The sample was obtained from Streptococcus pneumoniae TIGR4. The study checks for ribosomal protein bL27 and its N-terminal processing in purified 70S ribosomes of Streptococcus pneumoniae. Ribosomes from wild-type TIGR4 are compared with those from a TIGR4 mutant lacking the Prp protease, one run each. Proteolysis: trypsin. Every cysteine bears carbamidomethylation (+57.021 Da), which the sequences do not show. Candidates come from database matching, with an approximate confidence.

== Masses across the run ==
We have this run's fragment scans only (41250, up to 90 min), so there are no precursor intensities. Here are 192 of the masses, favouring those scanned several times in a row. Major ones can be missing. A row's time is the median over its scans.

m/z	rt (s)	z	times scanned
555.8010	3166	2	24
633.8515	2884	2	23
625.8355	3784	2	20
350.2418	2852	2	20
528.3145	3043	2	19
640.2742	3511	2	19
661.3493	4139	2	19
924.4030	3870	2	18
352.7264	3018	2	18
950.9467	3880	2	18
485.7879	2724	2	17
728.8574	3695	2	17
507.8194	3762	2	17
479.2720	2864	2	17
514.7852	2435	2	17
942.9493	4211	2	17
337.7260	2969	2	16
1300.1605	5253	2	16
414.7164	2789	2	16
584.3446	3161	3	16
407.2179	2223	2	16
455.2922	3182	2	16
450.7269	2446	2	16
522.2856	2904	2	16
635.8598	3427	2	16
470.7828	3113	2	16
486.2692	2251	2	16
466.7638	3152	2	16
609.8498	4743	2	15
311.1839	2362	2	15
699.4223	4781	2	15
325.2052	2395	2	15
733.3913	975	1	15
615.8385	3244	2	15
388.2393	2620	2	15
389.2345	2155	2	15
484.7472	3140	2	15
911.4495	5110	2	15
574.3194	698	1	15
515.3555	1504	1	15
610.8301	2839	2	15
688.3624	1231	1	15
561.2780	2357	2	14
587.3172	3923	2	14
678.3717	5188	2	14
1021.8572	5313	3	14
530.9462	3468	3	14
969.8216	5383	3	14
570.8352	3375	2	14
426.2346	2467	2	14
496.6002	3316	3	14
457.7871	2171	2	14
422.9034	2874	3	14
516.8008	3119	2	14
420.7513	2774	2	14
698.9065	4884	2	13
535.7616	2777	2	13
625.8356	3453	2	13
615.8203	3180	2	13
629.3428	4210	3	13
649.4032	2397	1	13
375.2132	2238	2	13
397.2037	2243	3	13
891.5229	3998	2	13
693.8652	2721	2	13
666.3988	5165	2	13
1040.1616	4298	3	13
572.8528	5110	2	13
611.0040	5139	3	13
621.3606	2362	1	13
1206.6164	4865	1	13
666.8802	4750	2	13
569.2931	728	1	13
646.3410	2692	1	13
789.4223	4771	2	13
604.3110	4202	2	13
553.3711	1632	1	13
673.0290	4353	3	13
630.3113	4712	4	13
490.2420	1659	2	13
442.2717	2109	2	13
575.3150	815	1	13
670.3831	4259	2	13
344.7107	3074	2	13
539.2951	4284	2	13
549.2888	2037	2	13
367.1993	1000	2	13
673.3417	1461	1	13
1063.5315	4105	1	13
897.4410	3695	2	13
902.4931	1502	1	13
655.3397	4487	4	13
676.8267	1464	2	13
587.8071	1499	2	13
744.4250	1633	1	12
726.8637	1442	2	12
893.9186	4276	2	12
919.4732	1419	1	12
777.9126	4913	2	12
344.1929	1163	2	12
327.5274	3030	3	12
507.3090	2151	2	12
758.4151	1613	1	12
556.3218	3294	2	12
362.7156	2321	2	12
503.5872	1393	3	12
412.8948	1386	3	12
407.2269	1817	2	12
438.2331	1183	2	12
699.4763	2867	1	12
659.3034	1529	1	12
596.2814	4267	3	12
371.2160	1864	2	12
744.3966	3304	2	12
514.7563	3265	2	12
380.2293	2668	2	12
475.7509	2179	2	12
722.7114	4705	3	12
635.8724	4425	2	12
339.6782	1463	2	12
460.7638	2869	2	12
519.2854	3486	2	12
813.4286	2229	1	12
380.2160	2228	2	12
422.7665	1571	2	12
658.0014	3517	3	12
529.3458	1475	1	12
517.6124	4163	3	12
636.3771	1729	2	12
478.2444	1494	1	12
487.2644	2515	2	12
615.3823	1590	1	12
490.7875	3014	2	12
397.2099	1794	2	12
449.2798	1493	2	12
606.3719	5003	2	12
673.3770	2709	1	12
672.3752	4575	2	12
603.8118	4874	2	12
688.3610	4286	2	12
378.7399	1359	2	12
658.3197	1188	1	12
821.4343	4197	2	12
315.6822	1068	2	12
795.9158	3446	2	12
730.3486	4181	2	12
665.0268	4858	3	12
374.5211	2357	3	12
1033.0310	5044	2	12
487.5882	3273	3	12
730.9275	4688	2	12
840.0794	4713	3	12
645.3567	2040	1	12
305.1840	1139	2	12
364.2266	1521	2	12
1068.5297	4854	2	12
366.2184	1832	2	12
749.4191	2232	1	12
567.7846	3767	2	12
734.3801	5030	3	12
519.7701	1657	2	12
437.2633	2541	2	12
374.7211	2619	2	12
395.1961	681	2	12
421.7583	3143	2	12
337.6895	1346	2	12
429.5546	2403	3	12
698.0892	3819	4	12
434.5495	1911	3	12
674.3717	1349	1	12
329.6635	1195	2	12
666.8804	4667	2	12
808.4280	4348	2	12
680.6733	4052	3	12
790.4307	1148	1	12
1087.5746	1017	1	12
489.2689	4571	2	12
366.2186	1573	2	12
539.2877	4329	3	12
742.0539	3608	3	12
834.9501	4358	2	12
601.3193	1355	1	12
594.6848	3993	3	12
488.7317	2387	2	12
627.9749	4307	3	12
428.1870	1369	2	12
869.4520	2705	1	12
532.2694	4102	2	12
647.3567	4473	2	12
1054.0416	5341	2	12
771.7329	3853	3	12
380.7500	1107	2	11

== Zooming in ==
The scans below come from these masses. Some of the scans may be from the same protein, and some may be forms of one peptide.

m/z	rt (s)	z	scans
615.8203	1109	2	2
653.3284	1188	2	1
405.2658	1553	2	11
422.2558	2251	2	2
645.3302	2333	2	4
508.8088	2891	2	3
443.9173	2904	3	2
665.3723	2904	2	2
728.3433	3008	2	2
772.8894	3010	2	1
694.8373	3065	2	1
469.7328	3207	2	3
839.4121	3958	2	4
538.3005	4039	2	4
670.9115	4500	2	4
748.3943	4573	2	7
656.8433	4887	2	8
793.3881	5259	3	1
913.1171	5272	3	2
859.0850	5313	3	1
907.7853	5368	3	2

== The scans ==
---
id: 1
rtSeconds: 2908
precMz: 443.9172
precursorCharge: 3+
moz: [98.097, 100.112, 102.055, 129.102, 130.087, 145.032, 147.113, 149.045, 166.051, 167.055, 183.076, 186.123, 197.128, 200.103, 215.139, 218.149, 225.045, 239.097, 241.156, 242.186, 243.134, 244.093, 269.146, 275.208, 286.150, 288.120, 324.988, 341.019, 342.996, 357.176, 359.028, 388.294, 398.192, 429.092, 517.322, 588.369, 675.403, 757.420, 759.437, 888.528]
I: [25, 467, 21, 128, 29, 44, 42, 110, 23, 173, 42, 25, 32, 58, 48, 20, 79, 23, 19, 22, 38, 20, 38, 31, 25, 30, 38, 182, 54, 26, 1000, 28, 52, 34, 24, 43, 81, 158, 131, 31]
Assignment: AQLENVSAELKK [probable]
Peak annotations: 147.113 [y1+]; 275.208 [y2+]; 388.294 [y3+]; 588.369 [y5+]; 675.403 [y6+]; 888.528 [y8+]; 200.103 [b2+]; 129.102 [y1-H2O+]; 130.087 [y1-NH3+]; 183.076 [b2-NH3+]; 102.055 [immonium E]

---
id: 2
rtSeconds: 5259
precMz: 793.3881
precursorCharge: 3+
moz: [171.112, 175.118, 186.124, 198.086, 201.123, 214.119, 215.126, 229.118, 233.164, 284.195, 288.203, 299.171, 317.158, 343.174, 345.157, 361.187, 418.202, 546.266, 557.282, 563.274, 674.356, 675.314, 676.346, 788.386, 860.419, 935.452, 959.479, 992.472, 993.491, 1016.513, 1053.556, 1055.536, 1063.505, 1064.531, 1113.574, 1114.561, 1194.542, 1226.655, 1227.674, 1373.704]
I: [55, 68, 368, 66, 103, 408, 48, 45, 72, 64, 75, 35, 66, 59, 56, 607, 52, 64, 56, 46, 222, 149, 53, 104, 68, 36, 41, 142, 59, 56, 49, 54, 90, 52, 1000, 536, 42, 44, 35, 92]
Assignment: AVIVQGIQEDMMAGFLEQNER [secure]
Peak annotations: 175.118 [y1+]; 418.202 [y3+]; 546.266 [y4+]; 788.386 [y6+]; 935.452 [y7+]; 992.472 [y8+]; 1063.505 [y9+]; 1194.542 [y10+]; 171.112 [b2+]; 284.195 [b3+]; 1053.556 [b10+]
Probably mixed in: NVFIPGVADWAELR, charge 2, m/z 793.92; its peaks: 214.119 [b2+]; 288.203 [y2+]; 361.187 [b3+]; 674.356 [y5+]; 860.419 [y7+]; 1016.513 [y9+]; 1373.704 [y12+]

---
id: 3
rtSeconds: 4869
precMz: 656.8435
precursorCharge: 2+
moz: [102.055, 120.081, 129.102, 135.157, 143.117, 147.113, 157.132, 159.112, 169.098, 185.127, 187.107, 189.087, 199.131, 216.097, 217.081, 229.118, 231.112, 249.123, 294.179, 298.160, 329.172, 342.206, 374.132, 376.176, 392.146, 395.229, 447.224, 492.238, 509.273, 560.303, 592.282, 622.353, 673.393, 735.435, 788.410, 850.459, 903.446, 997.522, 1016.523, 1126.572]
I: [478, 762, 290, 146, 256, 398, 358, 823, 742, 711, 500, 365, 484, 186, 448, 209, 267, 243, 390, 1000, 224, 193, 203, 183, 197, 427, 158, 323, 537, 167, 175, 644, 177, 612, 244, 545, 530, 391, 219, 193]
Assignment: VSEFDLLNTFK [secure]
Peak annotations: 147.113 [y1+]; 294.179 [y2+]; 395.229 [y3+]; 509.273 [y4+]; 622.353 [y5+]; 735.435 [y6+]; 850.459 [y7+]; 997.522 [y8+]; 1126.572 [y9+]; 187.107 [b2+]; 129.102 [y1-H2O+]; 492.238 [y4-NH3+]; 169.098 [b2-H2O+]; 159.112 [a2+]; 189.087 [internal SE-CO]; 216.097 [internal NT]; 217.081 [internal SE]; 229.118 [internal DL]; 231.112 [internal TF-H2O]; 249.123 [internal TF]; 374.132 [internal EFD-H2O]; 392.146 [internal EFD]; 102.055 [immonium E]; 120.081 [immonium F]

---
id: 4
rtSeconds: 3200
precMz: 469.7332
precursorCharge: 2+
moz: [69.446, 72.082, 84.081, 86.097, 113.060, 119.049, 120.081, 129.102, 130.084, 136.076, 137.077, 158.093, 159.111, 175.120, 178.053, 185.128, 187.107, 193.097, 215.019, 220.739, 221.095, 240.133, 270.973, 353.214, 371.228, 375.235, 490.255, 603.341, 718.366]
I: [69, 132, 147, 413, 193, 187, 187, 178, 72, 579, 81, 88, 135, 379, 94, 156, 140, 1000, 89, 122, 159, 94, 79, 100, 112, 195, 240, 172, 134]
Assignment: GYDLDSLR [secure]
Peak annotations: 175.120 [y1+]; 375.235 [y3+]; 490.255 [y4+]; 603.341 [y5+]; 718.366 [y6+]; 221.095 [b2+]; 158.093 [y1-NH3+]; 193.097 [a2+]; 86.097 [immonium L/I]; 136.076 [immonium Y]

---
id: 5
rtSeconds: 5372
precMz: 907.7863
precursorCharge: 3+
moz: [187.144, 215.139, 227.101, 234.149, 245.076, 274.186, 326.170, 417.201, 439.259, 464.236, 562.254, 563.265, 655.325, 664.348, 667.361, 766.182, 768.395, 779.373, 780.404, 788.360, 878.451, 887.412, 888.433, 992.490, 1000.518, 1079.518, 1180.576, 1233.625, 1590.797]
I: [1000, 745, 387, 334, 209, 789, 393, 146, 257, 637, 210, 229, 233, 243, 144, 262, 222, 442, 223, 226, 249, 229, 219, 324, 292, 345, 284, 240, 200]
Assignment: TLMTDPEVLILDEATSNVDTVTESK [secure]
Peak annotations: 234.149 [y2+]; 464.236 [y4+]; 664.348 [y6+]; 779.373 [y7+]; 878.451 [y8+]; 992.490 [y9+]; 1079.518 [y10+]; 1180.576 [y11+]; 215.139 [b2+]; 562.254 [b5+]; 788.360 [b7+]; 887.412 [b8+]; 1000.518 [b9+]; 187.144 [a2+]; 227.101 [internal PE]; 245.076 [internal DE]; 326.170 [internal PEV]; 417.201 [internal DTVT]; 439.259 [internal PEVL]

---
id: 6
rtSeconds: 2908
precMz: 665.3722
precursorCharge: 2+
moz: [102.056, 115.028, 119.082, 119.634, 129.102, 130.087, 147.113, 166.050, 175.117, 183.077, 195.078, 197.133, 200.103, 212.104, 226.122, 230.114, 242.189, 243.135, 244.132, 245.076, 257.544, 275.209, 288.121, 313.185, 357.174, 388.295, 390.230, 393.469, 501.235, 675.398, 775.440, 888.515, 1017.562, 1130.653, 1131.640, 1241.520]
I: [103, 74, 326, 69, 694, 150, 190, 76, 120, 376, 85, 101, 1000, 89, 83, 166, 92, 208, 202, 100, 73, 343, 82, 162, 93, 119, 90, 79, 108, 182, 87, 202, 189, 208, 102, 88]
The same neutral mass as scan 1, in a different charge state and at about the same time. Recurring here: that scan's b2+, y1+, y2+, y3+, y6+ and y8+.
Assignment: AQLENVSAELKK [secure]
Peak annotations: 147.113 [y1+]; 275.209 [y2+]; 388.295 [y3+]; 675.398 [y6+]; 888.515 [y8+]; 1017.562 [y9+]; 1130.653 [y10+]; 200.103 [b2+]; 313.185 [b3+]; 129.102 [y1-H2O+]; 130.087 [y1-NH3+]; 183.077 [b2-NH3+]; 242.189 [internal LK]; 243.135 [internal LE]; 288.121 [internal SAE]; 357.174 [internal LEN]; 102.056 [immonium E]

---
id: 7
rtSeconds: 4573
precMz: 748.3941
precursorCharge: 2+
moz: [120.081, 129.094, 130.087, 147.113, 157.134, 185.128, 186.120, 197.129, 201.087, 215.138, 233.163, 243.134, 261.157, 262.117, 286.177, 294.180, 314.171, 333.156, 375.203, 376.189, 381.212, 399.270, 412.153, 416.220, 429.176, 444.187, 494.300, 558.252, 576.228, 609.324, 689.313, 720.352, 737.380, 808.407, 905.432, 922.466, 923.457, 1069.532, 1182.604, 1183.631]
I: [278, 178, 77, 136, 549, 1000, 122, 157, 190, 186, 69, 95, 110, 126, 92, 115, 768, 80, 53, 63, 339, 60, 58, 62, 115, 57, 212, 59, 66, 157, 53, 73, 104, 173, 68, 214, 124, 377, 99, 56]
Assignment: LAEIFNAQDISFK [secure]
Peak annotations: 147.113 [y1+]; 294.180 [y2+]; 381.212 [y3+]; 494.300 [y4+]; 609.324 [y5+]; 737.380 [y6+]; 808.407 [y7+]; 922.466 [y8+]; 1069.532 [y9+]; 1182.604 [y10+]; 185.128 [b2+]; 314.171 [b3+]; 130.087 [y1-NH3+]; 720.352 [y6-NH3+]; 905.432 [y8-NH3+]; 157.134 [a2+]; 286.177 [a3+]; 201.087 [internal AE]; 215.138 [internal EI-CO]; 243.134 [internal EI]; 262.117 [internal FN]; 333.156 [internal FNA]; 375.203 [internal IFN]; 429.176 [internal NAQD]; 120.081 [immonium F]

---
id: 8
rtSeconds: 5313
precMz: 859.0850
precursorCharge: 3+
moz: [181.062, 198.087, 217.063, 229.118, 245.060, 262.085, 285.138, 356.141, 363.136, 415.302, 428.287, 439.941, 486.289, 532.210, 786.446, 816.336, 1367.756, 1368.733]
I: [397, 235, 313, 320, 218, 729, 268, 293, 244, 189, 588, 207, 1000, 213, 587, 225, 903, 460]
Assignment: M[Oxidation]NTADFDFHLPEELIAQTPLEK [uncertain]
Peak annotations: 486.289 [y4+]; 786.446 [y7+]; 1367.756 [y12+]; 262.085 [b2+]; 363.136 [b3+]; 198.087 [b2-CH4SO+]; 245.060 [b2-NH3+]; 285.138 [internal FH]

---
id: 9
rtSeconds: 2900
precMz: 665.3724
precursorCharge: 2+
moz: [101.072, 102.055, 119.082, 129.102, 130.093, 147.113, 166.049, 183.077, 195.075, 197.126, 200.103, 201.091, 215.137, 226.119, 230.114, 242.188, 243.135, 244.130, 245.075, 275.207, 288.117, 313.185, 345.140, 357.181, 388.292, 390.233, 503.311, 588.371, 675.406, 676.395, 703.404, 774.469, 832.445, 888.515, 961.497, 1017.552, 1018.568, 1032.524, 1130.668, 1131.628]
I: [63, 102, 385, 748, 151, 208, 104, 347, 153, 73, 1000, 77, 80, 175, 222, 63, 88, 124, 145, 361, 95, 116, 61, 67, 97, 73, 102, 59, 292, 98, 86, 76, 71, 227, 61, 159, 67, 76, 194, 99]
The same precursor as scan 6 and at about the same time. Recurring here: that scan's b2+, b3+, y1+, y2+, y3+, y6+, y8+ and y9+.
Assignment: AQLENVSAELKK [secure]
Peak annotations: 147.113 [y1+]; 275.207 [y2+]; 388.292 [y3+]; 588.371 [y5+]; 675.406 [y6+]; 774.469 [y7+]; 888.515 [y8+]; 1017.552 [y9+]; 200.103 [b2+]; 313.185 [b3+]; 129.102 [y1-H2O+]; 183.077 [b2-NH3+]; 215.137 [internal LE-CO]; 242.188 [internal LK]; 243.135 [internal LE]; 288.117 [internal SAE]; 101.072 [immonium Q]; 102.055 [immonium E]
Probably mixed in: TQDELDKEAEEAELDKK, charge 3, m/z 664.32; its peaks: 230.114 [b2+]; 345.140 [b3+]; 390.233 [y3+]; 832.445 [y7+]; 1032.524 [y9+]

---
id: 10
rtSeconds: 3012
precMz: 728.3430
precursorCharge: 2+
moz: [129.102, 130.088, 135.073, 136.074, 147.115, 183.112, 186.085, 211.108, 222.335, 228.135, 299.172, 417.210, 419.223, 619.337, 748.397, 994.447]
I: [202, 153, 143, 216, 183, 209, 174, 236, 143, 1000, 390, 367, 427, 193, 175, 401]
Assignment: LNAYMDESISGQK [secure]
Peak annotations: 147.115 [y1+]; 419.223 [y4+]; 619.337 [y6+]; 748.397 [y7+]; 994.447 [y9+]; 228.135 [b2+]; 299.172 [b3+]; 129.102 [y1-H2O+]; 130.088 [y1-NH3+]; 211.108 [b2-NH3+]; 136.074 [immonium Y]

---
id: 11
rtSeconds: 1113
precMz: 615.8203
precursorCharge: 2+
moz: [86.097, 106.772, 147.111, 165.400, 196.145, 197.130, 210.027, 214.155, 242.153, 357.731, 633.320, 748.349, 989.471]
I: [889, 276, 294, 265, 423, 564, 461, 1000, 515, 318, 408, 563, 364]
Assignment: QILQDGKEGDK [probable]
Peak annotations: 147.111 [y1+]; 633.320 [y6+]; 748.349 [y7+]; 989.471 [y9+]; 242.153 [b2+]; 214.155 [a2+]; 86.097 [immonium L/I]

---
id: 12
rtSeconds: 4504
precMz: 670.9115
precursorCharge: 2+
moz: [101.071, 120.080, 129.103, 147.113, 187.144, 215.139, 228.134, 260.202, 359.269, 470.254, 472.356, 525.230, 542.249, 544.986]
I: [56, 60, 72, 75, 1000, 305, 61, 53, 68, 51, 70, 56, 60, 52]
Assignment: TILNADQIIVLK [probable]
Peak annotations: 147.113 [y1+]; 260.202 [y2+]; 359.269 [y3+]; 472.356 [y4+]; 215.139 [b2+]; 129.103 [y1-H2O+]; 187.144 [a2+]; 228.134 [internal LN]; 101.071 [immonium Q]

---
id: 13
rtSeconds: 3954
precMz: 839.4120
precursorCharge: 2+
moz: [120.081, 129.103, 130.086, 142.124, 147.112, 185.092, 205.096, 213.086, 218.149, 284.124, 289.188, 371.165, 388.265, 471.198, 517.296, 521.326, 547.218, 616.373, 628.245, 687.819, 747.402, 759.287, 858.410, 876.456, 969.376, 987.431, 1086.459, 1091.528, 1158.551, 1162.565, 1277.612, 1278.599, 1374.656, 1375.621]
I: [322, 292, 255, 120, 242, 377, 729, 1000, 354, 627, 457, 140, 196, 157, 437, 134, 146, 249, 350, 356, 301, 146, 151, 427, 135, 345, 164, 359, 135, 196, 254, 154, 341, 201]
Assignment: FGVPDASQEMVEVAAK [secure]
Peak annotations: 147.112 [y1+]; 218.149 [y2+]; 289.188 [y3+]; 517.296 [y5+]; 616.373 [y6+]; 747.402 [y7+]; 876.456 [y8+]; 1091.528 [y10+]; 1162.565 [y11+]; 1277.612 [y12+]; 1374.656 [y13+]; 687.819 [y13++]; 205.096 [b2+]; 129.103 [y1-H2O+]; 130.086 [y1-NH3+]; 185.092 [internal PD-CO]; 213.086 [internal PD]; 284.124 [internal PDA]; 120.081 [immonium F]

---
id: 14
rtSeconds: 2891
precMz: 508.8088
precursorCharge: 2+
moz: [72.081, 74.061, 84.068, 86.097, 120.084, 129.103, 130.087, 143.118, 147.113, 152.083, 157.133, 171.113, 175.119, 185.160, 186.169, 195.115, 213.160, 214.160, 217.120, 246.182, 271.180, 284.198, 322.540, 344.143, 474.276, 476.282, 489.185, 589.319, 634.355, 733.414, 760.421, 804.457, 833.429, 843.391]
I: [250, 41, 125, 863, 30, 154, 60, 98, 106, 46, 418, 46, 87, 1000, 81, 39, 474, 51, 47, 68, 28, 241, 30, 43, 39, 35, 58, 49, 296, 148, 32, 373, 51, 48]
Assignment: VIAVGTTSIR [secure]
Peak annotations: 175.119 [y1+]; 476.282 [y4+]; 634.355 [y6+]; 733.414 [y7+]; 804.457 [y8+]; 213.160 [b2+]; 284.198 [b3+]; 271.180 [y2-NH3+]; 143.118 [internal AV-CO]; 171.113 [internal AV]; 72.081 [immonium V]; 74.061 [immonium T]; 86.097 [immonium L/I]

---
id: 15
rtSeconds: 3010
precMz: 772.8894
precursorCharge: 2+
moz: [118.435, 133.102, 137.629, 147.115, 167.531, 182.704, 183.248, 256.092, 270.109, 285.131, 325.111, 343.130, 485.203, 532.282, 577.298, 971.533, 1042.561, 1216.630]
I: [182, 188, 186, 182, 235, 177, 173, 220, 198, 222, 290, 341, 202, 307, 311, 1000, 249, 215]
Assignment: ESGSAAAPTAGLHFTK [probable]
Peak annotations: 147.115 [y1+]; 532.282 [y4+]; 971.533 [y9+]; 1042.561 [y10+]; 256.092 [b3-H2O+]; 343.130 [b4-H2O+]; 485.203 [b6-H2O+]

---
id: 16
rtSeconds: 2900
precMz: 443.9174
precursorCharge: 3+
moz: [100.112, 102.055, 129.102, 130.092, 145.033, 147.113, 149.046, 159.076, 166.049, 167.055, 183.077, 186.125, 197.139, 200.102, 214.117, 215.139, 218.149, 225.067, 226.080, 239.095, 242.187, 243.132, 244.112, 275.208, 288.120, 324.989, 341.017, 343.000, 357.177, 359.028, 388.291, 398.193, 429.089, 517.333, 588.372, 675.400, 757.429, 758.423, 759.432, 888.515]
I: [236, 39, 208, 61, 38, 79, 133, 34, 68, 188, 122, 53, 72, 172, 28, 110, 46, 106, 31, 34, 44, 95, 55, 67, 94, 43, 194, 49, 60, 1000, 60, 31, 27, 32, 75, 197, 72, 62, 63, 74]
The same neutral mass as scan 9, at another charge and at about the same time. Recurring here: that scan's b2+, y1+, y2+, y3+, y5+, y6+ and y8+.
Assignment: AQLENVSAELKK [secure]
Peak annotations: 147.113 [y1+]; 275.208 [y2+]; 388.291 [y3+]; 517.333 [y4+]; 588.372 [y5+]; 675.400 [y6+]; 888.515 [y8+]; 200.102 [b2+]; 129.102 [y1-H2O+]; 183.077 [b2-NH3+]; 288.120 [internal SAE]; 357.177 [internal LEN]; 102.055 [immonium E]

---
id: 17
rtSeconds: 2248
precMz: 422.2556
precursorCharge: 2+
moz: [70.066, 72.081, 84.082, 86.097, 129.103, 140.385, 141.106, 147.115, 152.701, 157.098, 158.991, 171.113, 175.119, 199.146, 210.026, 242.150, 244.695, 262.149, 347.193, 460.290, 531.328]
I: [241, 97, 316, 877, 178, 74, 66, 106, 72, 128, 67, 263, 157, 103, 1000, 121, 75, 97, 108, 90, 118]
Assignment: IGAAAITAR [secure]
Peak annotations: 175.119 [y1+]; 460.290 [y4+]; 531.328 [y5+]; 171.113 [b2+]; 242.150 [b3+]; 86.097 [immonium L/I]

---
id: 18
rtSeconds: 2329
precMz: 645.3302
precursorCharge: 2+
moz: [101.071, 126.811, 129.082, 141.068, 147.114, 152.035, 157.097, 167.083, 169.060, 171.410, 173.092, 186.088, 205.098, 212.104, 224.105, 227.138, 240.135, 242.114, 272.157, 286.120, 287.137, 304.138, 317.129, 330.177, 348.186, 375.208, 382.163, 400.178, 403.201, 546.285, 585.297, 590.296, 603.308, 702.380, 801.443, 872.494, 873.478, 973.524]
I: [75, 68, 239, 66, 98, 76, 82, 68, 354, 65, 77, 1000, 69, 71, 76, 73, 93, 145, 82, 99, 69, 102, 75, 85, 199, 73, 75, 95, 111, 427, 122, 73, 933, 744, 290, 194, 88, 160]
Assignment: GQMTAVVGPTGSGK [secure]
Peak annotations: 147.114 [y1+]; 348.186 [y4+]; 546.285 [y6+]; 603.308 [y7+]; 702.380 [y8+]; 801.443 [y9+]; 872.494 [y10+]; 973.524 [y11+]; 186.088 [b2+]; 317.129 [b3+]; 330.177 [y4-H2O+]; 585.297 [y7-H2O+]; 169.060 [b2-NH3+]; 157.097 [internal VG]; 173.092 [internal TA]; 403.201 [internal MTAV]; 101.071 [immonium Q]

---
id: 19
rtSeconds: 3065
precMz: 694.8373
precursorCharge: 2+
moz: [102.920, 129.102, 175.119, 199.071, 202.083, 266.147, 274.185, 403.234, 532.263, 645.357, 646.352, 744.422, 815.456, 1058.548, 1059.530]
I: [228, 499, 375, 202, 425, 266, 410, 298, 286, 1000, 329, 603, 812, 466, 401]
Assignment: NSENEAVLEEVR [secure]
Peak annotations: 175.119 [y1+]; 274.185 [y2+]; 403.234 [y3+]; 532.263 [y4+]; 645.357 [y5+]; 744.422 [y6+]; 815.456 [y7+]; 1058.548 [y9+]; 202.083 [b2+]

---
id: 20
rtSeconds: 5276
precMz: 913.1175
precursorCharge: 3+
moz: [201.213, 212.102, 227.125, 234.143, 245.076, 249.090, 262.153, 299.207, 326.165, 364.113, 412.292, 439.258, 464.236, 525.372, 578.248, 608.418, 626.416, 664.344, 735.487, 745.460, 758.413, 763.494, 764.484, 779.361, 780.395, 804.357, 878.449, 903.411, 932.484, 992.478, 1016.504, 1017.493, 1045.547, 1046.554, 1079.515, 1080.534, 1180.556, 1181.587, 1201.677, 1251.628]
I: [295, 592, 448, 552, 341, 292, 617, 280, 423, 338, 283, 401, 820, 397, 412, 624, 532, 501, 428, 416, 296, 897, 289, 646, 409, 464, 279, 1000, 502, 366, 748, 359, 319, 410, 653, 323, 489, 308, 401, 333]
Against scan 5, the neutral mass is about 15.99 Da heavier. Recurring here: scan 5's y2+, y4+, y6+, y8+, y9+, y10+ and y11+. Moved by the same mass: that scan's b5+ to 578.248, b7+ to 804.357, b8+ to 903.411, b9+ to 1016.504.
Assignment: TLM[Oxidation]TDPEVLILDEATSNVDTVTESK [secure]
Peak annotations: 234.143 [y2+]; 464.236 [y4+]; 664.344 [y6+]; 878.449 [y8+]; 992.478 [y9+]; 1079.515 [y10+]; 1180.556 [y11+]; 1251.628 [y12+]; 1080.534 [y20++]; 578.248 [b5+]; 804.357 [b7+]; 903.411 [b8+]; 1016.504 [b9+]

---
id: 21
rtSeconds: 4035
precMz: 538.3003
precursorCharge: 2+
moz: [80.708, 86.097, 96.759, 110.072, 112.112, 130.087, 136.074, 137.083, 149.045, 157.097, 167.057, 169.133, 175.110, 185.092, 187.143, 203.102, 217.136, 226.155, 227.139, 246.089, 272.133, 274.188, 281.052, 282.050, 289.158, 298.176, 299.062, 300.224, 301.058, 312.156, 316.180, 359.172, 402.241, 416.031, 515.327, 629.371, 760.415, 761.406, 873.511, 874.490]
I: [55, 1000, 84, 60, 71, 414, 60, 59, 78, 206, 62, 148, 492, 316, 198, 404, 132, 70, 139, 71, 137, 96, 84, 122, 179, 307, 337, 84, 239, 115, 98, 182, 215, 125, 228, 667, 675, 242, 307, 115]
Assignment: TTIMNLINR [secure]
Peak annotations: 289.158 [y2+]; 402.241 [y3+]; 515.327 [y4+]; 629.371 [y5+]; 760.415 [y6+]; 873.511 [y7+]; 203.102 [b2+]; 316.180 [b3+]; 272.133 [y2-NH3+]; 185.092 [b2-H2O+]; 298.176 [b3-H2O+]; 175.110 [a2+]; 246.089 [internal MN]; 359.172 [internal IMN]; 86.097 [immonium L/I]

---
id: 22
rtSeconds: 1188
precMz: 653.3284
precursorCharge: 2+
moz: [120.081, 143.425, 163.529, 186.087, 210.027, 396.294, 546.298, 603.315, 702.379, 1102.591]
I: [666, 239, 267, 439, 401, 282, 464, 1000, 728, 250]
Relative to scan 18, the neutral mass is about 16.00 Da heavier. Shared peaks include scan 18's b2+, y6+, y7+ and y8+.
Assignment: GQM[Oxidation]TAVVGPTGSGK [probable]
Peak annotations: 546.298 [y6+]; 603.315 [y7+]; 702.379 [y8+]; 186.087 [b2+]

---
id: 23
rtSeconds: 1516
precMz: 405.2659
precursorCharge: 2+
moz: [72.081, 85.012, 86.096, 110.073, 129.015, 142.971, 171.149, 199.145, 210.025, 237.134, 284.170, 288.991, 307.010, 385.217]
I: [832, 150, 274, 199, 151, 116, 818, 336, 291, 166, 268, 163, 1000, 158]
Assignment: VVIITHK [probable]
Peak annotations: 284.170 [y2+]; 385.217 [y3+]; 199.145 [b2+]; 171.149 [a2+]; 72.081 [immonium V]; 86.096 [immonium L/I]; 110.073 [immonium H]

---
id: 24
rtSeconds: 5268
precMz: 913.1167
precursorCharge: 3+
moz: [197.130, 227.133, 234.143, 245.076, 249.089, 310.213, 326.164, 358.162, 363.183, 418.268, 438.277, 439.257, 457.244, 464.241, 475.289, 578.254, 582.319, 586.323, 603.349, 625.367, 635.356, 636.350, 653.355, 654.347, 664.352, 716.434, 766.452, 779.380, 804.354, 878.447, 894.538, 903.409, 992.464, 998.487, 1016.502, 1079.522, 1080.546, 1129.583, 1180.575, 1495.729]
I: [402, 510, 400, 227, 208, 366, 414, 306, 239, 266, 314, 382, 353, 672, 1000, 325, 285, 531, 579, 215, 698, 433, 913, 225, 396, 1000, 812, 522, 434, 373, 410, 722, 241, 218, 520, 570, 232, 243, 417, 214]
The same precursor as scan 20 and at about the same time. Shared peaks include that scan's b9+, y2+, y4+, y6+, y8+, y10+, y11+ and y20++.
Assignment: TLM[Oxidation]TDPEVLILDEATSNVDTVTESK [secure]
Peak annotations: 234.143 [y2+]; 363.183 [y3+]; 464.241 [y4+]; 664.352 [y6+]; 779.380 [y7+]; 878.447 [y8+]; 1079.522 [y10+]; 1180.575 [y11+]; 1080.546 [y20++]; 578.254 [b5+]; 804.354 [b7+]; 903.409 [b8+]; 1016.502 [b9+]; 1129.583 [b10+]; 197.130 [b2-H2O+]; 998.487 [b9-H2O+]; 358.162 [internal LDE]; 439.257 [internal PEVL]

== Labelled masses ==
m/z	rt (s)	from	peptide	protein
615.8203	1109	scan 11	QILQDGKEGDK	hom
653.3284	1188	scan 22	GQM[Oxidation]TAVVGPTGSGK	ABC transporter, ATP-binding/permease protein (A0A0H2US37)
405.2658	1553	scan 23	VVIITHK	hom
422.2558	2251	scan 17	IGAAAITAR	glyA
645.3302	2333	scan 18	GQMTAVVGPTGSGK	ABC transporter, ATP-binding/permease protein (A0A0H2US37)
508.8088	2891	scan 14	VIAVGTTSIR	queA
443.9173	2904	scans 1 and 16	AQLENVSAELKK	hom
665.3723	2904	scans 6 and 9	AQLENVSAELKK	hom
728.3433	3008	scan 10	LNAYMDESISGQK	ABC transporter, ATP-binding/permease protein (A0A0H2US37)
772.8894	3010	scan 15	ESGSAAAPTAGLHFTK	queA
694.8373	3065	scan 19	NSENEAVLEEVR	glyA
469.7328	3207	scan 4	GYDLDSLR	ABC transporter, ATP-binding/permease protein (A0A0H2US37)
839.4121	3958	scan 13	FGVPDASQEMVEVAAK	ABC transporter, ATP-binding/permease protein (A0A0H2US37)
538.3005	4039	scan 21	TTIMNLINR	ABC transporter, ATP-binding/permease protein (A0A0H2US37)
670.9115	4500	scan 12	TILNADQIIVLK	ABC transporter, ATP-binding/permease protein (A0A0H2US37)
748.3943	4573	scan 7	LAEIFNAQDISFK	hom
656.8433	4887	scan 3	VSEFDLLNTFK	hom
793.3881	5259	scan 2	AVIVQGIQEDMMAGFLEQNER	ABC transporter, ATP-binding/permease protein (A0A0H2US37)
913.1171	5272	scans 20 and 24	TLM[Oxidation]TDPEVLILDEATSNVDTVTESK	ABC transporter, ATP-binding/permease protein (A0A0H2US37)
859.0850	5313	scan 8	M[Oxidation]NTADFDFHLPEELIAQTPLEK (uncertain)	queA, if the peptide is right
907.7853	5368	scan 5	TLMTDPEVLILDEATSNVDTVTESK	ABC transporter, ATP-binding/permease protein (A0A0H2US37)

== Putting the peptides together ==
- Scans 1, 3, 6, 7, 9, 11, 16 and 23: 5 peptides of Homoserine dehydrogenase (hom, A0A0H2UQH0). These scans cover residues 366-389, 392-398 and 402-424 of its 428 residues.
- Scans 2, 4, 5, 10, 12, 13, 18, 20, 21, 22 and 24: 8 peptides of ABC transporter, ATP-binding/permease protein (SP_2073, A0A0H2US37). These scans cover residues 204-237, 375-397, 415-422, 445-460, 499-523 and 546-557 of its 588 residues.
- Scans 14 and 15: 2 peptides of S-adenosylmethionine:tRNA ribosyltransferase-isomerase (queA, Q97Q15). These scans cover residues 171-186 and 249-258 of its 342 residues. Scan 8 may belong here too.
- Scans 17 and 19: 2 peptides of Serine hydroxymethyltransferase (glyA, Q97R16). These scans cover residues 364-372 and 392-403 of its 418 residues.